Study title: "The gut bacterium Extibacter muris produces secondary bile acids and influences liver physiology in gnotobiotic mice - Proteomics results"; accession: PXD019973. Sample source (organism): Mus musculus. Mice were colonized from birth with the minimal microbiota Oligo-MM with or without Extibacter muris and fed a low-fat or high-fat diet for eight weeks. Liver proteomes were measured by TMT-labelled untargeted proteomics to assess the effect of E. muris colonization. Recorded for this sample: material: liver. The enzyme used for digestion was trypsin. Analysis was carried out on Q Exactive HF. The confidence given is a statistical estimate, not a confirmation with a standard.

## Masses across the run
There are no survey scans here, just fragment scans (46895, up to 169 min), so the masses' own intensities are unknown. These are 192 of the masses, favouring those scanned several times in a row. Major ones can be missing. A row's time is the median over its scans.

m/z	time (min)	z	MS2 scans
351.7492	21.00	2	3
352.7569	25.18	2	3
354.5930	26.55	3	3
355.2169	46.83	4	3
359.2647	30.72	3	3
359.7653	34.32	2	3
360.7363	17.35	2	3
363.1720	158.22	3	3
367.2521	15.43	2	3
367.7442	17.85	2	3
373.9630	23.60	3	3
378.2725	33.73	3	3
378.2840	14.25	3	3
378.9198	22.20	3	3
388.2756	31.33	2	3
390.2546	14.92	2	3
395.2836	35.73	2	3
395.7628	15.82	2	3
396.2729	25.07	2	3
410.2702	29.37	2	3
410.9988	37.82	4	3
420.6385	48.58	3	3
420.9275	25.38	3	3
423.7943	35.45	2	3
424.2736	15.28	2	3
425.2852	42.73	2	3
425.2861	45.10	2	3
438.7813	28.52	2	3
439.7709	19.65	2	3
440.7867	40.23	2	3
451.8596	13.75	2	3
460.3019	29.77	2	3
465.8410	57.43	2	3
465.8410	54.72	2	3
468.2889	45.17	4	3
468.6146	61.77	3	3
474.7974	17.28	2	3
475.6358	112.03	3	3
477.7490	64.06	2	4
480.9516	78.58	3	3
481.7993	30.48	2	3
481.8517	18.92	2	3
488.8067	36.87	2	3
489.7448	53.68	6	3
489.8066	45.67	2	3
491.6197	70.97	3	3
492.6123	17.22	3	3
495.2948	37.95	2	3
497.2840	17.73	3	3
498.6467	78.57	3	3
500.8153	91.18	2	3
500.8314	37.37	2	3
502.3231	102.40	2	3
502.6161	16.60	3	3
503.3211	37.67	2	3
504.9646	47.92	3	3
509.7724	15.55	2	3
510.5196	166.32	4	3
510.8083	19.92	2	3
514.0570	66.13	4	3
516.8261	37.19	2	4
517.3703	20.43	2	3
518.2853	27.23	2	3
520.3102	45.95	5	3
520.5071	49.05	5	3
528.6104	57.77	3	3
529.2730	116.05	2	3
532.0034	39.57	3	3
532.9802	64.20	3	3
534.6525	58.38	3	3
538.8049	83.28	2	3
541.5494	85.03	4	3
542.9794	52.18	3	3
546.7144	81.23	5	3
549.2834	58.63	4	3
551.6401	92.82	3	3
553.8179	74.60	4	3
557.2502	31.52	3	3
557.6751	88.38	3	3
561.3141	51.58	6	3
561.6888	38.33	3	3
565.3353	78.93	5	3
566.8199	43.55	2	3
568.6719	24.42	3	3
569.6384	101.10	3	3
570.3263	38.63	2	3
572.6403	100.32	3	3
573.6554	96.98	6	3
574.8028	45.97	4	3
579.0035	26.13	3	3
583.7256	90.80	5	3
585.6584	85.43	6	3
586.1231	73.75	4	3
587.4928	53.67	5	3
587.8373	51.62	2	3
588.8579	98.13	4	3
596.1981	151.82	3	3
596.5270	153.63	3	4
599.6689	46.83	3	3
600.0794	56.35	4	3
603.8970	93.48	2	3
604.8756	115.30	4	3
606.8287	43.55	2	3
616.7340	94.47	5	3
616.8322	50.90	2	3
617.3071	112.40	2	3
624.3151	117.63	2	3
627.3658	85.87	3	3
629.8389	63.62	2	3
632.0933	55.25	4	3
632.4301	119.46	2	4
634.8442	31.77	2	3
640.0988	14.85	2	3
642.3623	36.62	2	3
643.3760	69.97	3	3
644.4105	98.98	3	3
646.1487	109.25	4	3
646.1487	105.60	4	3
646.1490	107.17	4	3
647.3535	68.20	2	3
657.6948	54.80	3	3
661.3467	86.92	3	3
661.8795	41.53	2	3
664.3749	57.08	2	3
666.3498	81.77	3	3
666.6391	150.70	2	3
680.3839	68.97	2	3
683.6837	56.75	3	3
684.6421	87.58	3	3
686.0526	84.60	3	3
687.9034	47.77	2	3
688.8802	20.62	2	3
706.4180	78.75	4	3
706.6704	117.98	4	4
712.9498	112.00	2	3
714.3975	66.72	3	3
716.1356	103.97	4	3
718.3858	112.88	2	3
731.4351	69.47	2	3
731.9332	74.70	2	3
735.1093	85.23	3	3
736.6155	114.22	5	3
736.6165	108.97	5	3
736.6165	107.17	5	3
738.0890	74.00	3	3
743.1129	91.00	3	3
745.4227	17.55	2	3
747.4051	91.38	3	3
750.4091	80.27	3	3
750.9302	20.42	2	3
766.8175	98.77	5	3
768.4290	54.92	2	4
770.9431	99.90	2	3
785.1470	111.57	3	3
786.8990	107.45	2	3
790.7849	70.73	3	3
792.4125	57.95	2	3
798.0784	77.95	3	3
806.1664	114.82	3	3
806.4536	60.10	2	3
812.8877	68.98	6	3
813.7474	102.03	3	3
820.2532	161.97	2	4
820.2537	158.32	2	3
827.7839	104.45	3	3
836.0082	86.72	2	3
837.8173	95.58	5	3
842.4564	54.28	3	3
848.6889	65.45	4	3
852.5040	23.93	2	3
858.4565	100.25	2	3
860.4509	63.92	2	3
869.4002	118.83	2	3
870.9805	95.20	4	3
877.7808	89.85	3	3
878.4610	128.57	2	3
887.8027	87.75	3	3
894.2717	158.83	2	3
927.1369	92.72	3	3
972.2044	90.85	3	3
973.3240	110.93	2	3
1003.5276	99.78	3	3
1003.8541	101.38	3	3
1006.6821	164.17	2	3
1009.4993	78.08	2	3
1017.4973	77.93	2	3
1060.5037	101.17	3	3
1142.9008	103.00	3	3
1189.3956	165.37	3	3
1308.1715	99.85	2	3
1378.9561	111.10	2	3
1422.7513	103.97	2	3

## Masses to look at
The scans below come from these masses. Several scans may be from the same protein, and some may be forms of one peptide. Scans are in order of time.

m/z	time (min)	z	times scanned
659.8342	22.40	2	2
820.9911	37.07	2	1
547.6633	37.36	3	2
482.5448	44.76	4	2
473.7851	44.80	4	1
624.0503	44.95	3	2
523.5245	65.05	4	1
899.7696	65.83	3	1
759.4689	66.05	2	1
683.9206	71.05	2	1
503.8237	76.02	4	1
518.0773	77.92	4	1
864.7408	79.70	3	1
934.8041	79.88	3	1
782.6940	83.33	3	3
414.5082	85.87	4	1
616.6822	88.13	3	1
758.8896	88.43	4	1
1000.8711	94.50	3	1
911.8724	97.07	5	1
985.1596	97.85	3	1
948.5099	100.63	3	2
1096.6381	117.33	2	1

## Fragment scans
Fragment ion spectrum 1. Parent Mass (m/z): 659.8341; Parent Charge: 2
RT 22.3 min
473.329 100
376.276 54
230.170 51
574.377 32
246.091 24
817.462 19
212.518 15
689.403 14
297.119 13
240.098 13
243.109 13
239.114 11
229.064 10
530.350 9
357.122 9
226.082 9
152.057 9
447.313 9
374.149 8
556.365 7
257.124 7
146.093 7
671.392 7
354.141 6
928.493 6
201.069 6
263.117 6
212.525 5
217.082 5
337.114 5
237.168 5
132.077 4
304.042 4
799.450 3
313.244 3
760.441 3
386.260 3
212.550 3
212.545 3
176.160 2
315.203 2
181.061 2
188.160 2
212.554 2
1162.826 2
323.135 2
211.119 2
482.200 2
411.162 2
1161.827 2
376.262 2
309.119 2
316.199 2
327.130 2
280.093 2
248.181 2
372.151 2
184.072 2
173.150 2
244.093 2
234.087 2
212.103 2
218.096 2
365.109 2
Identified fragments: 376.276 = y1 +K[TMT6plex] | 473.329 = y2 +P | 574.377 = y3 +T | 689.403 = y4 +D | 760.441 = y5 +A | 817.462 = y6 +G | 246.091 = b2 +MN | 374.149 = b3 +Q | 556.365 = y3-H2O | 671.392 = y4-H2O | 799.450 = y6-H2O | 928.493 = y7-NH3 | 229.064 = b2-NH3 | 357.122 = b3-NH3 | 218.096 = a2 | 217.082 = internal-DT | 243.109 = internal-NQ | 244.093 = internal-GAD | 257.124 = internal-QQ | 372.151 = internal-QGAD | 230.170 = intact tag
Ranking:
- MNQQGADTPK[TMT6plex] (99%)
Protein: SEC14-like protein 2 (Sec14l2, Q99J08)

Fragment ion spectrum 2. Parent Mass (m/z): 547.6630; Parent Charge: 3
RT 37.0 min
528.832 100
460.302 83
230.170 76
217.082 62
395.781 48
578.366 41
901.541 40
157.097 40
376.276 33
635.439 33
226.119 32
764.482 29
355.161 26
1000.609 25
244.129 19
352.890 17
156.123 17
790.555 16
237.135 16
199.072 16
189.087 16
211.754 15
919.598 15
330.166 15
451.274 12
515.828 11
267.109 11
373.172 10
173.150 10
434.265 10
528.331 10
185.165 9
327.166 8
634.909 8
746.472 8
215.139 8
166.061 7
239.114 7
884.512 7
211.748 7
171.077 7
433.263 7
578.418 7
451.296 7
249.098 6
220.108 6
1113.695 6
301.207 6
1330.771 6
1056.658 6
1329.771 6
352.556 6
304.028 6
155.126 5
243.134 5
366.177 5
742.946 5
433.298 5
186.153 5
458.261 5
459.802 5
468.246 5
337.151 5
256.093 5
Identified fragments: 376.276 = y1 +K[TMT6plex] | 790.555 = y3 +GK[TMT6plex] | 395.781 = y3 2+ | 919.598 = y4 +E | 460.302 = y4 2+ | 1056.658 = y5 +H | 528.832 = y5 2+ | 578.366 = y6 2+ +V | 634.909 = y7 2+ +I | 742.946 = y9 2+ +SE | 157.097 = b2 +GV | 244.129 = b3 +S | 373.172 = b4 +E | 451.296 = y4-H2O 2+ | 226.119 = b3-H2O | 355.161 = b4-H2O | 468.246 = b5-H2O | 189.087 = internal-SE-CO | 199.072 = internal-SE-H2O | 215.139 = internal-EI-CO | 217.082 = internal-SE | 237.135 = internal-VH | 239.114 = internal-HE-CO | 243.134 = internal-EI | 249.098 = internal-HE-H2O | 267.109 = internal-HE | 330.166 = internal-SEI | 366.177 = internal-VHE | 230.170 = intact tag
Ranking:
- GVSEIVHEGK[TMT6plex]K[TMT6plex] (99%)
Protein: Fatty acid-binding protein, liver (Fabp1, P12710)

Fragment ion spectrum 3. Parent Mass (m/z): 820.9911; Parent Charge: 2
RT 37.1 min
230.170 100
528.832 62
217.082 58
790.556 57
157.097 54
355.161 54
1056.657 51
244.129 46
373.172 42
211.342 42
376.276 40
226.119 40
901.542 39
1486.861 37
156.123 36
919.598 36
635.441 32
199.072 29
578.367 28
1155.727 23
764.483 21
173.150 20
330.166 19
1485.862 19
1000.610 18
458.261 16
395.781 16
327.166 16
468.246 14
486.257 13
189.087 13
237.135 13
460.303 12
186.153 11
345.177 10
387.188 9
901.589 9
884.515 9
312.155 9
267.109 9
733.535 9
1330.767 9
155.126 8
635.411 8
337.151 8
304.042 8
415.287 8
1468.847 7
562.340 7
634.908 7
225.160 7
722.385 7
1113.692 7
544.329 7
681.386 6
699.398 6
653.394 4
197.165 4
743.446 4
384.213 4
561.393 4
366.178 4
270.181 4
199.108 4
The same neutral mass as scan 2, at another charge and at about the same time. The peaks in common include scan 2's b4, y1, y3, y4, y5, y5 2+, y6 2+ and y7 2+.
Identified fragments: 376.276 = y1 +K[TMT6plex] | 733.535 = y2 +K[TMT6plex] | 790.556 = y3 +G | 919.598 = y4 +E | 1056.657 = y5 +H | 528.832 = y5 2+ | 1155.727 = y6 +V | 578.367 = y6 2+ | 634.908 = y7 2+ +I | 157.097 = b2 +GV | 244.129 = b3 +S | 373.172 = b4 +E | 486.257 = b5 +I | 722.385 = b7 +VH | 901.589 = y4-H2O | 226.119 = b3-H2O | 355.161 = b4-H2O | 468.246 = b5-H2O | 345.177 = a4 | 458.261 = a5 | 189.087 = internal-SE-CO | 199.072 = internal-SE-H2O | 217.082 = internal-SE | 237.135 = internal-VH | 267.109 = internal-HE | 312.155 = internal-SEI-H2O | 330.166 = internal-SEI | 366.178 = internal-VHE | 415.287 = internal-GK[TMT6plex] | 544.329 = internal-EGK[TMT6plex] | 681.386 = internal-HEGK[TMT6plex] | 230.170 = intact tag | 635.411 = y7 2+ M+1
Ranking:
- GVSEIVHEGK[TMT6plex]K[TMT6plex] (99%)
Protein: Fatty acid-binding protein, liver (Fabp1, P12710)

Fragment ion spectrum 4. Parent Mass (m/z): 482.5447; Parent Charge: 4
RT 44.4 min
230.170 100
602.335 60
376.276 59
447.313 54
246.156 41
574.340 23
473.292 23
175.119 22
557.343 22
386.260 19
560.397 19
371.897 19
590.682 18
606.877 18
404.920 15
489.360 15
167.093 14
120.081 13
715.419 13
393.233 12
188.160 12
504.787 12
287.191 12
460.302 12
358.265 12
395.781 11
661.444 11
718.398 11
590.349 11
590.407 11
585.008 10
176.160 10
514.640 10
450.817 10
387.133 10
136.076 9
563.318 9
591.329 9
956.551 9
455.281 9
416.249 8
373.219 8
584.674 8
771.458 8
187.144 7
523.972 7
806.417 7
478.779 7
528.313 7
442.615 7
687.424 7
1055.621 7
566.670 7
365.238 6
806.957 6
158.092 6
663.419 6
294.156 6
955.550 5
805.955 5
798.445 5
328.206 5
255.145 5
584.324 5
Compared with scan 2, the neutral mass is about 286.18 Da heavier. Shared peaks include scan 2's y1, y3 2+ and y4 2+.
Identified fragments: 376.276 = y1 +K[TMT6plex] | 395.781 = y3 2+ +GK[TMT6plex] | 460.302 = y4 2+ +E | 557.343 = y5 2+ +H[Carbamidomethyl] | 371.897 = y5 3+ | 606.877 = y6 2+ +V | 404.920 = y6 3+ | 663.419 = y7 2+ +I | 442.615 = y7 3+ | 771.458 = y9 2+ +SE | 514.640 = y9 3+ | 287.191 = b1 +[TMT6plex]-G | 386.260 = b2 +V | 473.292 = b3 +S | 602.335 = b4 +E | 715.419 = b5 +I | 504.787 = b7 2+ +VH[Carbamidomethyl] | 455.281 = b3-H2O | 584.324 = b4-H2O | 358.265 = a2 | 574.340 = a4 | 687.424 = a5 | 230.170 = intact tag
Ranking:
- [TMT6plex]-GVSEIVH[Carbamidomethyl]EGK[TMT6plex]K[TMT6plex] (90%)
Protein: Fatty acid-binding protein, liver (Fabp1, P12710)

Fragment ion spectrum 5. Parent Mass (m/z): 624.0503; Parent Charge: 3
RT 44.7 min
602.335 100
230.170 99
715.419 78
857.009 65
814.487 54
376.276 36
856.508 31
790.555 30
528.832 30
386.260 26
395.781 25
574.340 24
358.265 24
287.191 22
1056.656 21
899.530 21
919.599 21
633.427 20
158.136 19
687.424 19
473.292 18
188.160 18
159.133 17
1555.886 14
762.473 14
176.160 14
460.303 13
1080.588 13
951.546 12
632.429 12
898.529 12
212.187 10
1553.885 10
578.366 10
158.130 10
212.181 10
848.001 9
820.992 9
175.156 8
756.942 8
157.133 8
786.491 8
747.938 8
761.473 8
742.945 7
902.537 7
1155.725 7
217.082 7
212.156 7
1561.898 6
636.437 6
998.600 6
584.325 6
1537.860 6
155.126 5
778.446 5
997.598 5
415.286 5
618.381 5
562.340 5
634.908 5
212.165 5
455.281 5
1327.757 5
Compared with scan 4, this peptide measures about 57.02 Da lighter. Shared peaks include that scan's b1, b2, b3, b4, b5, y1, y3 2+ and y4 2+. Shifted by that mass, divided by the ion's charge: that scan's y5 2+ to 528.832, y6 2+ to 578.366, y7 2+ to 634.908, y9 2+ to 742.945.
Identified fragments: 376.276 = y1 +K[TMT6plex] | 790.555 = y3 +GK[TMT6plex] | 395.781 = y3 2+ | 919.599 = y4 +E | 460.303 = y4 2+ | 1056.656 = y5 +H | 528.832 = y5 2+ | 1155.725 = y6 +V | 578.366 = y6 2+ | 634.908 = y7 2+ +I | 742.945 = y9 2+ +SE | 287.191 = b1 +[TMT6plex]-G | 386.260 = b2 +V | 473.292 = b3 +S | 602.335 = b4 +E | 715.419 = b5 +I | 814.487 = b6 +V | 951.546 = b7 +H | 1080.588 = b8 +E | 747.938 = b10 2+ +GK[TMT6plex] | 455.281 = b3-H2O | 584.325 = b4-H2O | 358.265 = a2 | 574.340 = a4 | 687.424 = a5 | 786.491 = a6 | 618.381 = precursor-NH3 3+ | 217.082 = internal-SE | 415.286 = internal-GK[TMT6plex] | 230.170 = intact tag
Ranking:
- [TMT6plex]-GVSEIVHEGK[TMT6plex]K[TMT6plex] (99%)
Protein: Fatty acid-binding protein, liver (Fabp1, P12710)

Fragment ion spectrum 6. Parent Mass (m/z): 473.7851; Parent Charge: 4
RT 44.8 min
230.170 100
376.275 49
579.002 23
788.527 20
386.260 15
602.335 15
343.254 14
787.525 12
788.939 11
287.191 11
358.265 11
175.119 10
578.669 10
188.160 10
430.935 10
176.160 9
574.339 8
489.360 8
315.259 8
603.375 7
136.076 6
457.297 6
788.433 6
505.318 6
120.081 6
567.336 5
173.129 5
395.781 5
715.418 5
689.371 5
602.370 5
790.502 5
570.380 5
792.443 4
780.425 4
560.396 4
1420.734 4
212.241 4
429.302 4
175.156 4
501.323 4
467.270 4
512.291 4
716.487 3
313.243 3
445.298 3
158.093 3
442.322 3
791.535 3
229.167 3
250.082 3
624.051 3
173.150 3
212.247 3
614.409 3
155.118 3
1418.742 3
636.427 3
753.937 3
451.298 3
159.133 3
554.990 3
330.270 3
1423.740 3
Compared with scan 5, the neutral mass is about 21.98 Da heavier. The peaks in common include that scan's b1, b2, b4, b5, y1 and y3 2+. Shifted by that mass, divided by the ion's charge: scan 5's y9 2+ to 753.937.
Identified fragments: 376.275 = y1 +K[TMT6plex] | 395.781 = y3 2+ +GK[TMT6plex] | 430.935 = y7 3+ | 753.937 = y9 2+ +SE | 287.191 = b1 +[TMT6plex]-G | 386.260 = b2 +V | 602.335 = b4 +SE | 715.418 = b5 +I | 467.270 = b7-H2O 2+ | 358.265 = a2 | 445.298 = a3 | 574.339 = a4 | 230.170 = intact tag
Ranking:
- [TMT6plex]-GVSEIVHEGK[TMT6plex]K[TMT6plex] + a sodium ion in place of a proton (+21.982 Da) (site open) (90%)
Protein: Fatty acid-binding protein, liver (Fabp1, P12710)

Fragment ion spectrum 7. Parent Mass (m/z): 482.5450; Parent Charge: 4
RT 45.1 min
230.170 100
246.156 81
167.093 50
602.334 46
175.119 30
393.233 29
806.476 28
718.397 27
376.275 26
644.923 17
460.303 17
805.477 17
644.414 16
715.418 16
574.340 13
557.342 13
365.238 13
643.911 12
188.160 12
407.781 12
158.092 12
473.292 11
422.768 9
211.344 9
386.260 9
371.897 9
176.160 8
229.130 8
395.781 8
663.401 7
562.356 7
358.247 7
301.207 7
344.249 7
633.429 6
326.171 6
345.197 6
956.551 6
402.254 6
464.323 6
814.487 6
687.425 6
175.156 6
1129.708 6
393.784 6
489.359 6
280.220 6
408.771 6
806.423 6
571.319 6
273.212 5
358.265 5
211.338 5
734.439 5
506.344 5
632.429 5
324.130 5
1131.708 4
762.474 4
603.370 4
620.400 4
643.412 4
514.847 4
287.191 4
Same precursor as scan 4. Shared peaks include that scan's b3, b4, b5, y1, y3 2+, y4 2+, y5 2+ and y5 3+.
Identified fragments: 376.275 = y1 +K[TMT6plex] | 395.781 = y3 2+ +GK[TMT6plex] | 460.303 = y4 2+ +E | 557.342 = y5 2+ +H[Carbamidomethyl] | 371.897 = y5 3+ | 287.191 = b1 +[TMT6plex]-G | 386.260 = b2 +V | 473.292 = b3 +S | 602.334 = b4 +E | 715.418 = b5 +I | 814.487 = b6 +V | 358.265 = a2 | 574.340 = a4 | 687.425 = a5 | 230.170 = intact tag
Ranking:
- [TMT6plex]-GVSEIVH[Carbamidomethyl]EGK[TMT6plex]K[TMT6plex] (90%)
Protein: Fatty acid-binding protein, liver (Fabp1, P12710)

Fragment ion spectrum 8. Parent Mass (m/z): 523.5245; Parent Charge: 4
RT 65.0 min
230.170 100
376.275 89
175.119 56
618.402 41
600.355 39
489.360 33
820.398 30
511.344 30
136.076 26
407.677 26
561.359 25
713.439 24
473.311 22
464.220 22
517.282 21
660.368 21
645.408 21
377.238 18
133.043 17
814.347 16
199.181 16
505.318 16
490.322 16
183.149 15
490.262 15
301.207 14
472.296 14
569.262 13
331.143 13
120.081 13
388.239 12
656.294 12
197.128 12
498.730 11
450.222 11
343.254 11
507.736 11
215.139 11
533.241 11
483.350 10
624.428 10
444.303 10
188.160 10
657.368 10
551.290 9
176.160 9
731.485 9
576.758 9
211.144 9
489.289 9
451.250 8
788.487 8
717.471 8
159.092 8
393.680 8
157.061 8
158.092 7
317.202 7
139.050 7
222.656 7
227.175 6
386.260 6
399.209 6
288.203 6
Identified fragments: 376.275 = y1 +K[TMT6plex] | 489.360 = y2 +L | 618.402 = y3 +E | 731.485 = y4 +L | 814.347 = b6 | 407.677 = b6 2+ | 464.220 = b7 2+ +L | 507.736 = b8 2+ +S | 498.730 = b8-H2O 2+ | 120.081 = imm(F) | 133.043 = imm(C(cam)) | 230.170 = intact tag
Ranking:
- HFRDEELSC[Carbamidomethyl]SVLELK[TMT6plex] (99%)
Protein: Serine (or cysteine) peptidase inhibitor, clade A, member 3K (Serpina3k, A0A0R4J0I1) (or a close relative)

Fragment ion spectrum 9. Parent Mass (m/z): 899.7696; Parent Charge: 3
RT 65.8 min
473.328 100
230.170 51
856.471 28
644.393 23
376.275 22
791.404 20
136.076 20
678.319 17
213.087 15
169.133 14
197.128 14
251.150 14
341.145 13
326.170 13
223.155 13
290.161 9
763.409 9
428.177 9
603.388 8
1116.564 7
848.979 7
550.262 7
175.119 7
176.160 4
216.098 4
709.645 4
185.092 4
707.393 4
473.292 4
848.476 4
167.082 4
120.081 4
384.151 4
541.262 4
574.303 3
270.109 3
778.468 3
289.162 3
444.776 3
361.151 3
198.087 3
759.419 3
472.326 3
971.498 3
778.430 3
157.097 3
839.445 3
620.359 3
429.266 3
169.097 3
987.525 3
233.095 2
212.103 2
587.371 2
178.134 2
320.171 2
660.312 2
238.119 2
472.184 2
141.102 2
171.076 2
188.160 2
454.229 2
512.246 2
Identified fragments: 376.275 = y1 +K[TMT6plex] | 473.328 = y2 +P | 587.371 = y3 +N | 644.393 = y4 +G | 759.419 = y5 +D | 856.471 = y6 +P | 971.498 = y7 +D | 251.150 = b2 +HI | 550.262 = b5 +SPD | 678.319 = b6 +Q | 791.404 = b7 +L | 987.525 = b9 +PV | 1116.564 = b10 +E | 839.445 = y6-NH3 | 320.171 = b3-H2O | 660.312 = b6-H2O | 223.155 = a2 | 763.409 = a7 | 157.097 = internal-SP-CO | 167.082 = internal-SP-H2O | 169.133 = internal-PV-CO | 185.092 = internal-SP | 197.128 = internal-PV | 198.087 = internal-GGT-H2O | 212.103 = internal-NP | 213.087 = internal-PD | 216.098 = internal-GGT | 233.095 = internal-TM | 270.109 = internal-PDG | 326.170 = internal-PVE | 341.145 = internal-PDQ | 384.151 = internal-PDGN | 428.177 = internal-SPDQ | 454.229 = internal-PDQL | 136.076 = imm(Y) | 230.170 = intact tag
Ranking:
- HISPDQLPVEYGGTMTDPDGNPK[TMT6plex] (99%)
Protein: SEC14-like protein 2 (Sec14l2, Q99J08)

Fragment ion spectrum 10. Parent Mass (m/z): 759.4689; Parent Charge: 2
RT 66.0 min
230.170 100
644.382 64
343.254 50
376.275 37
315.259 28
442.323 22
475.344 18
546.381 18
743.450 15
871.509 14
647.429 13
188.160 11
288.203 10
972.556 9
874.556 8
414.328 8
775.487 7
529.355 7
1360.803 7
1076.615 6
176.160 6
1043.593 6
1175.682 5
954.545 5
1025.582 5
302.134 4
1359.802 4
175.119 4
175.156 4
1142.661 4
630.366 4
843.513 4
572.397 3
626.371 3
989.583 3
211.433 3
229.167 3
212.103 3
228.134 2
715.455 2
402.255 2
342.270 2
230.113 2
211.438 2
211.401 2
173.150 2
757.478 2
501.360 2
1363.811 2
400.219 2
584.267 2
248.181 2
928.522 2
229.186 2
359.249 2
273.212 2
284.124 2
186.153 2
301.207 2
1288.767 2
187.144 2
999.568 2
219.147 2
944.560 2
Identified fragments: 376.275 = y1 +K[TMT6plex] | 475.344 = y2 +V | 546.381 = y3 +A | 647.429 = y4 +T | 775.487 = y5 +Q | 874.556 = y6 +V | 989.583 = y7 +D | 1076.615 = y8 +S | 1175.682 = y9 +V | 343.254 = b1 +[TMT6plex]-L | 442.323 = b2 +V | 529.355 = b3 +S | 644.382 = b4 +D | 743.450 = b5 +V | 871.509 = b6 +Q | 972.556 = b7 +T | 1043.593 = b8 +A | 1142.661 = b9 +V | 359.249 = y1-NH3 | 757.478 = y5-H2O | 626.371 = b4-H2O | 954.545 = b7-H2O | 1025.582 = b8-H2O | 315.259 = a1 | 414.328 = a2 | 501.360 = a3 | 715.455 = a5 | 843.513 = a6 | 944.560 = a7 | 212.103 = internal-QT-H2O | 228.134 = internal-VQ | 230.113 = internal-QT | 284.124 = internal-VSD-H2O | 302.134 = internal-VSD | 400.219 = internal-VQTA | 230.170 = intact tag
Ranking:
- [TMT6plex]-LVSDVQTAVK[TMT6plex] (99%)
Protein: Prosaposin (Psap, Q61207)

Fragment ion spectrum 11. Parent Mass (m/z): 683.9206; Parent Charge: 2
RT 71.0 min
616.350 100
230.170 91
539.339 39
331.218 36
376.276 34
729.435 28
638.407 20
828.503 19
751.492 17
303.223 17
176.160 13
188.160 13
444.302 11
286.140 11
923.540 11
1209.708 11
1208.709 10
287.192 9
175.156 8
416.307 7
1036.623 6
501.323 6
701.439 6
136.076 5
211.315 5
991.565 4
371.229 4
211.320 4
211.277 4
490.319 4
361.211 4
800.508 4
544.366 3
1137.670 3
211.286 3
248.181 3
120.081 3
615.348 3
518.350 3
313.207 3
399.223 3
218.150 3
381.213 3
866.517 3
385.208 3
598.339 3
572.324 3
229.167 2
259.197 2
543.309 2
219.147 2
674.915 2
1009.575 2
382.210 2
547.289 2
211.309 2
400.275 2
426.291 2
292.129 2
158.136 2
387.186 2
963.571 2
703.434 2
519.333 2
Identified fragments: 376.276 = y1 +K[TMT6plex] | 539.339 = y2 +Y | 638.407 = y3 +V | 751.492 = y4 +I | 866.517 = y5 +D | 923.540 = y6 +G | 1036.623 = y7 +L | 331.218 = b1 +[TMT6plex]-T | 444.302 = b2 +L | 501.323 = b3 +G | 616.350 = b4 +D | 729.435 = b5 +I | 828.503 = b6 +V | 991.565 = b7 +Y | 426.291 = b2-H2O | 598.339 = b4-H2O | 303.223 = a1 | 416.307 = a2 | 701.439 = a5 | 800.508 = a6 | 963.571 = a7 | 674.915 = precursor-H2O 2+ | 286.140 = internal-LGD | 385.208 = internal-GDIV | 399.223 = internal-LGDI | 136.076 = imm(Y) | 230.170 = intact tag
Ranking:
- [TMT6plex]-TLGDIVYK[TMT6plex] (99%)
Protein: Fatty acid-binding protein, liver (Fabp1, P12710)

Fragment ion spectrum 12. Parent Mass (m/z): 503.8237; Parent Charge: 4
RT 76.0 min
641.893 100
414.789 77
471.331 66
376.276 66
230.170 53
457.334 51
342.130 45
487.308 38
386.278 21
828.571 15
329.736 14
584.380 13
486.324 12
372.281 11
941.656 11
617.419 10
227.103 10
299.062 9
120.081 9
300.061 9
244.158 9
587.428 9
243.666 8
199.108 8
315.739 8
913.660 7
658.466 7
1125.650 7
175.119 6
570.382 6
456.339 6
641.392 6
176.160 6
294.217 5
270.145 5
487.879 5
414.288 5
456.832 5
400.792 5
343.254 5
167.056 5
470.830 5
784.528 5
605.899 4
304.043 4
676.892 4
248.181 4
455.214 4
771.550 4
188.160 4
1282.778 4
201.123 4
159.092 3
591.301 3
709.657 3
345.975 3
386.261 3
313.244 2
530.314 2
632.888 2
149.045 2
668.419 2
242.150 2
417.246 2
Identified fragments: 376.276 = y1 +K[TMT6plex] | 617.419 = y3 +IQ | 587.428 = b1 +[TMT6plex]-K[TMT6plex] | 294.217 = b1 2+ | 658.466 = b2 +A | 329.736 = b2 2+ | 771.550 = b3 +I | 386.278 = b3 2+ | 828.571 = b4 +G | 414.789 = b4 2+ | 941.656 = b5 +L | 471.331 = b5 2+ | 584.380 = b7 2+ +PE | 1282.778 = b8 +D | 641.893 = b8 2+ | 486.324 = y2-H2O | 487.308 = y2-NH3 | 244.158 = y2-NH3 2+ | 632.888 = b8-H2O 2+ | 913.660 = a5 | 199.108 = internal-PE-CO | 227.103 = internal-PE | 242.150 = internal-IQ | 342.130 = internal-PED | 455.214 = internal-LPED | 230.170 = intact tag
Ranking:
- [TMT6plex]-K[TMT6plex]AIGLPEDLIQK[TMT6plex] (99%)
Protein: Fatty acid-binding protein, liver (Fabp1, P12710)

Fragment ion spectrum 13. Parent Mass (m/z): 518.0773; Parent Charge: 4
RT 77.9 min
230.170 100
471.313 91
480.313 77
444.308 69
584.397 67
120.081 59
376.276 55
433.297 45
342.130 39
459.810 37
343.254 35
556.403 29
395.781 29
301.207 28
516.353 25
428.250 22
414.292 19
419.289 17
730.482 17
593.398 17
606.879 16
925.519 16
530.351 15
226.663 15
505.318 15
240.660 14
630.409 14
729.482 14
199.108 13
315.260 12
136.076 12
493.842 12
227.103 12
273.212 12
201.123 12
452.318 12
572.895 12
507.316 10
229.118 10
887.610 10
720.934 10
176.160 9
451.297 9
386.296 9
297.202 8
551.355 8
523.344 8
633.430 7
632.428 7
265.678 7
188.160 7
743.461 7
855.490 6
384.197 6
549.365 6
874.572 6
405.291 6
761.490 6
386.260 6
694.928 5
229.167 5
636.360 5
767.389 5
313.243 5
Identified fragments: 376.276 = y1 +K[TMT6plex] | 433.297 = y2 +G | 395.781 = y3 2+ +K[TMT6plex] | 459.810 = y4 2+ +Q | 516.353 = y5 2+ +I | 572.895 = y6 2+ +L | 630.409 = y7 2+ +D | 694.928 = y8 2+ +E | 743.461 = y9 2+ +P | 301.207 = b1 +[TMT6plex]-A | 414.292 = b2 +I | 471.313 = b3 +G | 584.397 = b4 +L | 925.519 = b7 +PED | 451.297 = y4-NH3 2+ | 273.212 = a1 | 386.296 = a2 | 556.403 = a4 | 342.130 = internal-PED | 230.170 = intact tag
Ranking:
- [TMT6plex]-AIGLPEDLIQK[TMT6plex]GK[TMT6plex] (99%)
Protein: Fatty acid-binding protein, liver (Fabp1, P12710)

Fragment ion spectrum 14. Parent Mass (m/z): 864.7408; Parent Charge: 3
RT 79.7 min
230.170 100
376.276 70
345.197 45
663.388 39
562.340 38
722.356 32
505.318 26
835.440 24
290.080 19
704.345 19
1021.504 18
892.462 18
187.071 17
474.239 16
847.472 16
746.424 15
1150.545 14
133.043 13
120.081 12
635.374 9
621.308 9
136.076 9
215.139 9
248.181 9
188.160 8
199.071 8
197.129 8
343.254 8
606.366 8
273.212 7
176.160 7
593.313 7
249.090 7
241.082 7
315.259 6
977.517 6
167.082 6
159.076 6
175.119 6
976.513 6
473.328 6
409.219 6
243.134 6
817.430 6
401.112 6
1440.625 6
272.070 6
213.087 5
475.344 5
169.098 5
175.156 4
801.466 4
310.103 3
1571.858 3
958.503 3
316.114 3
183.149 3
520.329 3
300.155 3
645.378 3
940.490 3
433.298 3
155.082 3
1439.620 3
Identified fragments: 376.276 = y1 +K[TMT6plex] | 505.318 = y2 +E | 562.340 = y3 +G | 663.388 = y4 +T | 345.197 = b1 +[TMT6plex]-N[Deamidated] | 474.239 = b2 +E | 621.308 = b3 +F | 722.356 = b4 +T | 835.440 = b5 +L | 892.462 = b6 +G | 1021.504 = b7 +E | 1150.545 = b8 +E | 1439.620 = b10 +C[Carbamidomethyl]E | 645.378 = y4-H2O | 746.424 = y5-CH4SO | 847.472 = y6-CH4SO | 976.513 = y7-CH4SO | 704.345 = b4-H2O | 817.430 = b5-H2O | 593.313 = a3 | 159.076 = internal-TG | 187.071 = internal-GE | 197.129 = internal-TL-H2O | 215.139 = internal-TL | 243.134 = internal-EL | 249.090 = internal-TM[Oxidation] | 272.070 = internal-EC[Carbamidomethyl]-H2O | 290.080 = internal-EC[Carbamidomethyl] | 300.155 = internal-LGE | 316.114 = internal-GEE | 120.081 = imm(F) | 133.043 = imm(C(cam)) | 230.170 = intact tag | 977.517 = y7-CH4SO M+1
Ranking:
- [TMT6plex]-N[Deamidated]EFTLGEEC[Carbamidomethyl]ELETM[Oxidation]TGEK[TMT6plex] (99%)
Protein: Fatty acid-binding protein, liver (Fabp1, P12710)

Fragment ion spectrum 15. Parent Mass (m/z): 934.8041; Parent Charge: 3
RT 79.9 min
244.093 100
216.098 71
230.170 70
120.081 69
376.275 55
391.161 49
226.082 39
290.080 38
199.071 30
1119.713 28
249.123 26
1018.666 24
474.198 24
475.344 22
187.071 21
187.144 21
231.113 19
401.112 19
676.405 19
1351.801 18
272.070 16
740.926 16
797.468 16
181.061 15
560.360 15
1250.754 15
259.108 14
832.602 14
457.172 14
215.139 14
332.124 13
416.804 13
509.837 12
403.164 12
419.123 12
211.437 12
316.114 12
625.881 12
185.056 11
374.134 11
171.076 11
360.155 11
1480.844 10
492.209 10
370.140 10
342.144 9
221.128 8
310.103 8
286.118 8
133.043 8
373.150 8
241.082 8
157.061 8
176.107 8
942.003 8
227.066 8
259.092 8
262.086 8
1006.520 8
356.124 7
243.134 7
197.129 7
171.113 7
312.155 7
Identified fragments: 376.275 = y1 +K[TMT6plex] | 475.344 = y2 +V | 832.602 = y3 +K[TMT6plex] | 416.804 = y3 2+ | 1018.666 = y5 +GE | 509.837 = y5 2+ | 1119.713 = y6 +T | 560.360 = y6 2+ | 1250.754 = y7 +M | 625.881 = y7 2+ | 1351.801 = y8 +T | 676.405 = y8 2+ | 1480.844 = y9 +E | 740.926 = y9 2+ | 797.468 = y10 2+ +L | 942.003 = y12 2+ +C[Carbamidomethyl]E | 1006.520 = y13 2+ +E | 244.093 = b2 +NE | 391.161 = b3 +F | 492.209 = b4 +T | 226.082 = b2-H2O | 227.066 = b2-NH3 | 373.150 = b3-H2O | 374.134 = b3-NH3 | 474.198 = b4-H2O | 216.098 = a2 | 171.113 = internal-LG | 187.071 = internal-GE | 187.144 = internal-TL-CO | 197.129 = internal-TL-H2O | 215.139 = internal-TL | 221.128 = internal-FT-CO | 231.113 = internal-FT-H2O | 241.082 = internal-EE-H2O | 243.134 = internal-EL | 249.123 = internal-FT | 259.092 = internal-EE | 262.086 = internal-EC[Carbamidomethyl]-CO | 272.070 = internal-EC[Carbamidomethyl]-H2O | 290.080 = internal-EC[Carbamidomethyl] | 316.114 = internal-GEE | 401.112 = internal-EEC[Carbamidomethyl]-H2O | 403.164 = internal-C[Carbamidomethyl]EL | 419.123 = internal-EEC[Carbamidomethyl] | 120.081 = imm(F) | 133.043 = imm(C(cam)) | 230.170 = intact tag
Ranking:
- NEFTLGEEC[Carbamidomethyl]ELETMTGEK[TMT6plex]VK[TMT6plex] (98%)
Protein: Fatty acid-binding protein, liver (Fabp1, P12710)

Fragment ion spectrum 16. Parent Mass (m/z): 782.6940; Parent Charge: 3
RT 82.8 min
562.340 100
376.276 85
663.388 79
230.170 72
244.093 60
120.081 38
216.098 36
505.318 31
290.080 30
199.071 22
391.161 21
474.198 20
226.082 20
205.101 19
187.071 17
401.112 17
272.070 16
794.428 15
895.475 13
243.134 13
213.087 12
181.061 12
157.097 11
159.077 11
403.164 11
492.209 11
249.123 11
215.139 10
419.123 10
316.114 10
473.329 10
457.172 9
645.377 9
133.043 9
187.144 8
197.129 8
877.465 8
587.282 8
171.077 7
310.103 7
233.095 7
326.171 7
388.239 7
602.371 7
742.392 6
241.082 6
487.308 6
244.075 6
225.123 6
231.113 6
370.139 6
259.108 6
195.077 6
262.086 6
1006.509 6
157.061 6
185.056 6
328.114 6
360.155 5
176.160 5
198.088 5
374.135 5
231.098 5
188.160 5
Against scan 15, this peptide measures about 456.33 Da lighter. Recurring here: scan 15's b2, b3, b4 and y1. Moved by the same mass: scan 15's y5 to 562.340 (y3 here), y6 to 663.388 (y4 here), y7 to 794.428 (y5 here), y8 to 895.475 (y6 here).
Identified fragments: 376.276 = y1 +K[TMT6plex] | 505.318 = y2 +E | 562.340 = y3 +G | 663.388 = y4 +T | 794.428 = y5 +M | 895.475 = y6 +T | 244.093 = b2 +NE | 391.161 = b3 +F | 492.209 = b4 +T | 487.308 = y2-H2O | 645.377 = y4-H2O | 877.465 = y6-H2O | 1006.509 = y7-H2O | 226.082 = b2-H2O | 374.135 = b3-NH3 | 474.198 = b4-H2O | 587.282 = b5-H2O | 216.098 = a2 | 159.077 = internal-TG | 187.071 = internal-GE | 187.144 = internal-TL-CO | 197.129 = internal-TL-H2O | 205.101 = internal-TM-CO | 213.087 = internal-ET-H2O | 215.139 = internal-TL | 225.123 = internal-EL-H2O | 231.098 = internal-ET | 231.113 = internal-FT-H2O | 233.095 = internal-TM | 243.134 = internal-EL | 249.123 = internal-FT | 262.086 = internal-EC[Carbamidomethyl]-CO | 272.070 = internal-EC[Carbamidomethyl]-H2O | 290.080 = internal-EC[Carbamidomethyl] | 316.114 = internal-GEE | 401.112 = internal-EEC[Carbamidomethyl]-H2O | 403.164 = internal-C[Carbamidomethyl]EL | 419.123 = internal-EEC[Carbamidomethyl] | 120.081 = imm(F) | 133.043 = imm(C(cam)) | 230.170 = intact tag
Ranking:
- NEFTLGEEC[Carbamidomethyl]ELETMTGEK[TMT6plex] (99%)
Protein: Fatty acid-binding protein, liver (Fabp1, P12710)

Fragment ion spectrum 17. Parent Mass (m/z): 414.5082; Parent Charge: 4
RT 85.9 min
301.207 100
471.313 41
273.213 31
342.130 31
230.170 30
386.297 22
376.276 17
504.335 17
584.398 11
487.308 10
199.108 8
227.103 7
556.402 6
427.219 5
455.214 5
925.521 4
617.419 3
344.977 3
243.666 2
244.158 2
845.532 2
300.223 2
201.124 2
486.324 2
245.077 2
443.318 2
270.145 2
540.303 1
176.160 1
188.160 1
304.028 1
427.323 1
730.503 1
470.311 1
Compared with scan 12, this peptide measures about 357.26 Da lighter. Recurring here: scan 12's y1 and y3. Shifted by that mass: that scan's b2 to 301.207 (b1 here), b4 to 471.313 (b3 here), b5 to 584.398 (b4 here), b8 to 925.521 (b7 here).
Identified fragments: 376.276 = y1 +K[TMT6plex] | 504.335 = y2 +Q | 617.419 = y3 +I | 730.503 = y4 +L | 845.532 = y5 +D | 301.207 = b1 +[TMT6plex]-A | 471.313 = b3 +IG | 584.398 = b4 +L | 925.521 = b7 +PED | 486.324 = y2-H2O | 487.308 = y2-NH3 | 244.158 = y2-NH3 2+ | 273.213 = a1 | 386.297 = a2 | 443.318 = a3 | 556.402 = a4 | 199.108 = internal-PE-CO | 227.103 = internal-PE | 245.077 = internal-ED | 342.130 = internal-PED | 455.214 = internal-LPED | 230.170 = intact tag
Ranking:
- [TMT6plex]-AIGLPEDLIQK[TMT6plex] (99%)
Protein: Fatty acid-binding protein, liver (Fabp1, P12710)

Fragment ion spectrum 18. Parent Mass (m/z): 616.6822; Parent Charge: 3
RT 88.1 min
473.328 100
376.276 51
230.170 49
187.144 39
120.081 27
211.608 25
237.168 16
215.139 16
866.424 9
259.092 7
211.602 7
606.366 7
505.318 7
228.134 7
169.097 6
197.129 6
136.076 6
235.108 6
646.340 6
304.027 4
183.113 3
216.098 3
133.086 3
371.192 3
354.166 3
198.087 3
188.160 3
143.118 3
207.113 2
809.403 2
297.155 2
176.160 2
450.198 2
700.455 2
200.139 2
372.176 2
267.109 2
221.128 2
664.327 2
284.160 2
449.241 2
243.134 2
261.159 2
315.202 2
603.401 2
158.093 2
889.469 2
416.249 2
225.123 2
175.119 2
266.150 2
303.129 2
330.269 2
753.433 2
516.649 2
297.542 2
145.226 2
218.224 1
Identified fragments: 376.276 = y1 +K[TMT6plex] | 473.328 = y2 +P | 237.168 = y2 2+ | 700.455 = y4 +NL | 215.139 = b2 +TL | 449.241 = b4 +FS | 664.327 = b6 +SQ | 197.129 = b2-H2O | 187.144 = a2 | 198.087 = internal-SQ-H2O | 200.139 = internal-LN-CO | 207.113 = internal-FS-CO | 216.098 = internal-SQ | 225.123 = internal-IE-H2O | 228.134 = internal-LN | 235.108 = internal-FS | 243.134 = internal-IE | 259.092 = internal-EE | 261.159 = internal-LF | 303.129 = internal-SSQ | 354.166 = internal-IEE-H2O | 371.192 = internal-QIE | 372.176 = internal-IEE | 450.198 = internal-FSSQ | 120.081 = imm(F) | 230.170 = intact tag
Ranking:
- TLFSSQIEELNLPK[TMT6plex] (70%)
- something else (30%)
Protein: Serine (or cysteine) peptidase inhibitor, clade A, member 3K (Serpina3k, A0A0R4J0I1), if the peptide is right

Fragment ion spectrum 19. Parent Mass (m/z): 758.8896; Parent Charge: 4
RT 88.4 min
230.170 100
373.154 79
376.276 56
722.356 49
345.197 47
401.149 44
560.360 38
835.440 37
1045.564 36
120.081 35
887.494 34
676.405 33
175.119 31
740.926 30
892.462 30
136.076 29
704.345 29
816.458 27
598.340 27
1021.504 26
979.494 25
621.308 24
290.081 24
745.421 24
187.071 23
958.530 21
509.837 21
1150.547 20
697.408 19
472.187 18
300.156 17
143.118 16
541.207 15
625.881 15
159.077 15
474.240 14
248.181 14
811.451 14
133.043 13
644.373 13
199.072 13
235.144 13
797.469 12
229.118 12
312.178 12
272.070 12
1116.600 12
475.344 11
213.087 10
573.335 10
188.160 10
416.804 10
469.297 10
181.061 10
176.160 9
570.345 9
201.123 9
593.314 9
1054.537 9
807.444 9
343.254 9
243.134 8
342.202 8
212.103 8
Against scan 15, the neutral mass is about 230.14 Da heavier. Shared peaks include scan 15's y2, y3 2+, y5 2+, y6 2+, y7 2+, y8 2+, y9 2+ and y10 2+. Shifted by that mass: scan 15's b2 to 474.240, b3 to 621.308, b4 to 722.356.
Identified fragments: 376.276 = y1 +K[TMT6plex] | 475.344 = y2 +V | 416.804 = y3 2+ +K[TMT6plex] | 509.837 = y5 2+ +GE | 560.360 = y6 2+ +T | 625.881 = y7 2+ +M | 676.405 = y8 2+ +T | 740.926 = y9 2+ +E | 797.469 = y10 2+ +L | 345.197 = b1 +[TMT6plex]-N[Deamidated] | 474.240 = b2 +E | 621.308 = b3 +F | 722.356 = b4 +T | 835.440 = b5 +L | 892.462 = b6 +G | 1021.504 = b7 +E | 1150.547 = b8 +E | 704.345 = b4-H2O | 593.314 = a3 | 807.444 = a5 | 300.156 = internal-LGE | 120.081 = imm(F) | 133.043 = imm(C(cam)) | 230.170 = intact tag
Ranking:
- [TMT6plex]-N[Deamidated]EFTLGEEC[Carbamidomethyl]ELETMTGEK[TMT6plex]VK[TMT6plex] (99%)
Protein: Fatty acid-binding protein, liver (Fabp1, P12710)

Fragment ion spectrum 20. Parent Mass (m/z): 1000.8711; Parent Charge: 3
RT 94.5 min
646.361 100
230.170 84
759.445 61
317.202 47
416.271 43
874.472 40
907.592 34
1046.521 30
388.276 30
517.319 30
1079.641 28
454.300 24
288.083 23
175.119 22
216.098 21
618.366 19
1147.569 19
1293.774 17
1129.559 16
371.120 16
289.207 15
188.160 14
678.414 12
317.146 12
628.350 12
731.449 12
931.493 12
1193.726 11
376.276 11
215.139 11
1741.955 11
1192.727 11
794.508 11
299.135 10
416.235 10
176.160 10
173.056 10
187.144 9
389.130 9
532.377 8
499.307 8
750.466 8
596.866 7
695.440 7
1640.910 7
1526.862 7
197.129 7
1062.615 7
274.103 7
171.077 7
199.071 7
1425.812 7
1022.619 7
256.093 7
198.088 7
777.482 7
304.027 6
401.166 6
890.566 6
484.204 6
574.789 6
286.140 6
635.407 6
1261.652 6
Identified fragments: 175.119 = y1 +R | 532.377 = y2 +K[TMT6plex] | 695.440 = y3 +Y | 794.508 = y4 +V | 907.592 = y5 +I | 454.300 = y5 2+ | 1022.619 = y6 +D | 1079.641 = y7 +G | 1192.727 = y8 +L | 596.866 = y8 2+ | 1293.774 = y9 +T | 317.202 = b1 +[TMT6plex]-S | 416.271 = b2 +V | 517.319 = b3 +T | 646.361 = b4 +E | 759.445 = b5 +L | 874.472 = b6 +N[Deamidated] | 931.493 = b7 +G | 1046.521 = b8 +D | 1147.569 = b9 +T | 678.414 = y3-NH3 | 777.482 = y4-NH3 | 890.566 = y5-NH3 | 1062.615 = y7-NH3 | 499.307 = b3-H2O | 628.350 = b4-H2O | 1129.559 = b9-H2O | 289.207 = a1 | 388.276 = a2 | 618.366 = a4 | 731.449 = a5 | 173.056 = internal-N[Deamidated]G | 187.144 = internal-TI-CO | 197.129 = internal-TI-H2O | 198.088 = internal-TN-H2O | 215.139 = internal-TI | 216.098 = internal-TN | 256.093 = internal-GDT-H2O | 274.103 = internal-GDT | 286.140 = internal-LN[Deamidated]G | 288.083 = internal-N[Deamidated]GD | 299.135 = internal-TNT-H2O | 317.146 = internal-TNT | 389.130 = internal-N[Deamidated]GDT | 401.166 = internal-LN[Deamidated]GD | 230.170 = intact tag | 1193.726 = y8 M+1
Ranking:
- [TMT6plex]-SVTELN[Deamidated]GDTITNTMTLGDIVYK[TMT6plex]R (99%)
Protein: Fatty acid-binding protein, liver (Fabp1, P12710)

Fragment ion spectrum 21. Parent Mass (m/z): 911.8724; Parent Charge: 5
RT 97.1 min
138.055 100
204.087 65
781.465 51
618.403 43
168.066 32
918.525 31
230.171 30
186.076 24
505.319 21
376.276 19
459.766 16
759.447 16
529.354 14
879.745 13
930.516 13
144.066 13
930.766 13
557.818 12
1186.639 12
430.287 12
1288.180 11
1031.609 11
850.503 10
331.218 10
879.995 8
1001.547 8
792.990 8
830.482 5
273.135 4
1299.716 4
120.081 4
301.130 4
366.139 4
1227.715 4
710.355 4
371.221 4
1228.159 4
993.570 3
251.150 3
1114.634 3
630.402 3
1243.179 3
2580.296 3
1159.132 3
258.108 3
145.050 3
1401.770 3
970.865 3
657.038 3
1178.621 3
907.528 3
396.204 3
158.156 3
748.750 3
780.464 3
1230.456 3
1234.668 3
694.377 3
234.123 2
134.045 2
Identified fragments: 376.276 = y1 +K[TMT6plex] | 505.319 = y2 +E | 618.403 = y3 +L | 781.465 = y4 +Y | 918.525 = y5 +H | 459.766 = y5 2+ | 1031.609 = y6 +L | 331.218 = b1 +[TMT6plex]-T | 430.287 = b2 +V | 529.354 = b3 +V | 630.402 = b4 +T | 759.447 = b5 +E | 830.482 = b6 +A | 1001.547 = b8 +GN | 1114.634 = b9 +L | 1227.715 = b10 +L | 792.990 = b11 2+ +K[TMT6plex] | 850.503 = b12 2+ +D | 907.528 = b13 2+ +N | 993.570 = b15 2+ +AT | 1186.639 = b18 2+ +QEE | 1243.179 = b19 2+ +I | 1299.716 = b20 2+ +L | 1234.668 = b19-NH3 2+ | 138.055 = HexNAc fragment oxonium | 144.066 = HexNAc fragment oxonium | 168.066 = HexNAc-2H2O oxonium | 186.076 = HexNAc-H2O oxonium | 204.087 = HexNAc oxonium | 366.139 = HexHexNAc oxonium | 879.745 = Y0 4+ | 930.516 = Y1 4+ | 251.150 = internal-LH | 258.108 = internal-QE | 273.135 = internal-HY-CO | 301.130 = internal-HY | 230.171 = intact tag | 879.995 = Y0 4+ M+1 | 930.766 = Y1 4+ M+1
Ranking:
- [TMT6plex]-TVVTEAGNLLK[TMT6plex]DNATQEEILHYLEK[TMT6plex] with an N-glycan of about 1038 Da, composition not settled, taking the precursor as the M+1 isotope peak (90%)
Protein: Prosaposin (Psap, Q61207)

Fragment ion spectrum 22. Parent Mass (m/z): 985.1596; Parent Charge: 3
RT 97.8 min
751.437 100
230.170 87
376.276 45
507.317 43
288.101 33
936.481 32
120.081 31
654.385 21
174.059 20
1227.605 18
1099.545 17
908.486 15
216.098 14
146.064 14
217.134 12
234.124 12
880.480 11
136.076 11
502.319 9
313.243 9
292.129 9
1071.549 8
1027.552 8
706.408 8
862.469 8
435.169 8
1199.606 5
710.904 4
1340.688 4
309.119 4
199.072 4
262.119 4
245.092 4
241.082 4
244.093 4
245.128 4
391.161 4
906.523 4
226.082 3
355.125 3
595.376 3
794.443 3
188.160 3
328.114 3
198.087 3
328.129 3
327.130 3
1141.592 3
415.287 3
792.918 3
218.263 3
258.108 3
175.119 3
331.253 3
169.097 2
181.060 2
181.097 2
Identified fragments: 376.276 = y1 +K[TMT6plex] | 507.317 = y2 +M | 654.385 = y3 +F | 751.437 = y4 +P | 880.480 = y5 +E | 1027.552 = y6 +F | 1141.592 = y7 +N | 174.059 = b1 +[Acetyl]-M | 288.101 = b2 +N | 435.169 = b3 +F | 936.481 = b6 +SGK[TMT6plex] | 1099.545 = b7 +Y | 1227.605 = b8 +Q | 1340.688 = b9 +L | 862.469 = y5-H2O | 146.064 = a1 | 908.486 = a6 | 1071.549 = a7 | 1199.606 = a8 | 198.087 = internal-QS-H2O | 216.098 = internal-QS | 217.134 = internal-PF-CO | 226.082 = internal-EN-H2O | 234.124 = internal-NF-CO | 244.093 = internal-EN | 245.128 = internal-PF | 258.108 = internal-QE | 262.119 = internal-NF | 292.129 = internal-YQ | 391.161 = internal-ENF | 415.287 = internal-GK[TMT6plex] | 502.319 = internal-SGK[TMT6plex] | 706.408 = internal-GK[TMT6plex]YQ | 120.081 = imm(F) | 136.076 = imm(Y) | 230.170 = intact tag
Ranking:
- [Acetyl]-MNFSGK[TMT6plex]YQLQSQENFEPFMK[TMT6plex] (99%)
Protein: Fatty acid-binding protein, liver (Fabp1, P12710)

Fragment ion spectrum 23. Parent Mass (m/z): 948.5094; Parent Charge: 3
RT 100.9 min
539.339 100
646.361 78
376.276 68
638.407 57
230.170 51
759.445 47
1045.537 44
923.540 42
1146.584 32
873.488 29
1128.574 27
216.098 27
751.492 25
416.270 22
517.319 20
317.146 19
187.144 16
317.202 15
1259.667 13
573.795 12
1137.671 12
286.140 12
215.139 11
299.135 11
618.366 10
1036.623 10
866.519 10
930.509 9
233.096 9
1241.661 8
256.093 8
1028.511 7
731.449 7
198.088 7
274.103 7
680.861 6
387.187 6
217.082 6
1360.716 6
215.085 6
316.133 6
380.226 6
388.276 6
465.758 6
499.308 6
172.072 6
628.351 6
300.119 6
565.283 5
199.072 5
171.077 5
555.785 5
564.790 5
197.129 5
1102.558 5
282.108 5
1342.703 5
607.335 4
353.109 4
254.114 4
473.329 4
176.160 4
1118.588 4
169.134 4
Against scan 11, this peptide measures about 1476.68 Da heavier. Shared peaks include that scan's y1, y2, y3, y4, y5, y6 and y7.
Identified fragments: 376.276 = y1 +K[TMT6plex] | 539.339 = y2 +Y | 638.407 = y3 +V | 751.492 = y4 +I | 866.519 = y5 +D | 923.540 = y6 +G | 1036.623 = y7 +L | 1137.671 = y8 +T | 317.202 = b1 +[TMT6plex]-S | 416.270 = b2 +V | 517.319 = b3 +T | 646.361 = b4 +E | 759.445 = b5 +L | 873.488 = b6 +N | 930.509 = b7 +G | 1045.537 = b8 +D | 1146.584 = b9 +T | 1259.667 = b10 +I | 1360.716 = b11 +T | 499.308 = b3-H2O | 628.351 = b4-H2O | 1028.511 = b8-NH3 | 1128.574 = b9-H2O | 1241.661 = b10-H2O | 1342.703 = b11-H2O | 388.276 = a2 | 618.366 = a4 | 731.449 = a5 | 1118.588 = a9 | 172.072 = internal-NG | 187.144 = internal-TI-CO | 197.129 = internal-TI-H2O | 198.088 = internal-TN-H2O | 199.072 = internal-DT-H2O | 215.085 = internal-TM-H2O | 215.139 = internal-TI | 216.098 = internal-TN | 217.082 = internal-DT | 233.096 = internal-TM | 256.093 = internal-GDT-H2O | 274.103 = internal-GDT | 286.140 = internal-LGD | 299.135 = internal-TNT-H2O | 317.146 = internal-TNT | 387.187 = internal-GDTI | 230.170 = intact tag
Ranking:
- [TMT6plex]-SVTELNGDTITNTMTLGDIVYK[TMT6plex] (99%)
Protein: Fatty acid-binding protein, liver (Fabp1, P12710)

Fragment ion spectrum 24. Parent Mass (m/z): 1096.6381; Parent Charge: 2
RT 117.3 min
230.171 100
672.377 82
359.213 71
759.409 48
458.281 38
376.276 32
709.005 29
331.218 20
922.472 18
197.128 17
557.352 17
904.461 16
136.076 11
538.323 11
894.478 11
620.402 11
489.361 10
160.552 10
Identified fragments: 376.276 = y1 +K[TMT6plex] | 489.361 = y2 +I | 620.402 = y3 +M | 359.213 = b1 +[TMT6plex]-E | 458.281 = b2 +V | 557.352 = b3 +V | 672.377 = b4 +D | 759.409 = b5 +S | 922.472 = b6 +Y | 904.461 = b6-H2O | 331.218 = a1 | 894.478 = a6 | 197.128 = internal-PV | 538.323 = internal-PVILD | 136.076 = imm(Y) | 230.171 = intact tag
Ranking:
- [TMT6plex]-EVVDSYLPVILDMIK[TMT6plex] (99%)
Protein: Prosaposin (Psap, Q61207)

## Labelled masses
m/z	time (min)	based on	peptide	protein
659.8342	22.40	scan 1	MNQQGADTPK[TMT6plex]	Sec14l2
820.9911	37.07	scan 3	GVSEIVHEGK[TMT6plex]K[TMT6plex]	Fabp1
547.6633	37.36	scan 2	GVSEIVHEGK[TMT6plex]K[TMT6plex]	Fabp1
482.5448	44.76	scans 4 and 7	[TMT6plex]-GVSEIVH[Carbamidomethyl]EGK[TMT6plex]K[TMT6plex]	Fabp1
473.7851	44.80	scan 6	[TMT6plex]-GVSEIVHEGK[TMT6plex]K[TMT6plex], carrying a sodium ion in place of a proton (+21.982 Da) at an undetermined site	Fabp1
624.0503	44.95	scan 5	[TMT6plex]-GVSEIVHEGK[TMT6plex]K[TMT6plex]	Fabp1
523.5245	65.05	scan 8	HFRDEELSC[Carbamidomethyl]SVLELK[TMT6plex]	Serpina3k (or a close relative)
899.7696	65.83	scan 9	HISPDQLPVEYGGTMTDPDGNPK[TMT6plex]	Sec14l2
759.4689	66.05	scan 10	[TMT6plex]-LVSDVQTAVK[TMT6plex]	Psap
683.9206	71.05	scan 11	[TMT6plex]-TLGDIVYK[TMT6plex]	Fabp1
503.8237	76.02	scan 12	[TMT6plex]-K[TMT6plex]AIGLPEDLIQK[TMT6plex]	Fabp1
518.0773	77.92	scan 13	[TMT6plex]-AIGLPEDLIQK[TMT6plex]GK[TMT6plex]	Fabp1
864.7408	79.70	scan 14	[TMT6plex]-N[Deamidated]EFTLGEEC[Carbamidomethyl]ELETM[Oxidation]TGEK[TMT6plex]	Fabp1
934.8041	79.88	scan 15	NEFTLGEEC[Carbamidomethyl]ELETMTGEK[TMT6plex]VK[TMT6plex]	Fabp1
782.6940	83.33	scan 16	NEFTLGEEC[Carbamidomethyl]ELETMTGEK[TMT6plex]	Fabp1
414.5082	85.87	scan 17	[TMT6plex]-AIGLPEDLIQK[TMT6plex]	Fabp1
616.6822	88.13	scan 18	TLFSSQIEELNLPK[TMT6plex] (uncertain)	Serpina3k, if the peptide is right
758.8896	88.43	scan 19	[TMT6plex]-N[Deamidated]EFTLGEEC[Carbamidomethyl]ELETMTGEK[TMT6plex]VK[TMT6plex]	Fabp1
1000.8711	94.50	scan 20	[TMT6plex]-SVTELN[Deamidated]GDTITNTMTLGDIVYK[TMT6plex]R	Fabp1
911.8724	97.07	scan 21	[TMT6plex]-TVVTEAGNLLK[TMT6plex]DNATQEEILHYLEK[TMT6plex], glycosylated (about 1038 Da of glycan, composition uncertain), taking the precursor as the M+1 isotope peak	Psap
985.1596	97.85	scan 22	[Acetyl]-MNFSGK[TMT6plex]YQLQSQENFEPFMK[TMT6plex]	Fabp1
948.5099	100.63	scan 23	[TMT6plex]-SVTELNGDTITNTMTLGDIVYK[TMT6plex]	Fabp1
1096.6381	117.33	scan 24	[TMT6plex]-EVVDSYLPVILDMIK[TMT6plex]	Psap

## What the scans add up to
- Scans 1 and 9: 2 peptides of SEC14-like protein 2 (Sec14l2, Q99J08). These scans cover residues 231-253 and 394-403 of its 403 residues.
- Scans 2, 3, 4, 5, 6, 7, 11, 12, 13, 14, 15, 16, 17, 19, 20, 22 and 23: 10 peptides of Fatty acid-binding protein, liver (Fabp1, P12710). These scans cover residues 1-33, 37-47, 61-80 and 100-122 of its 127 residues.
- Scans 10, 21 and 24: 3 peptides of Prosaposin (Psap, Q61207). These scans cover residues 68-92, 108-122 and 203-212 of its 557 residues.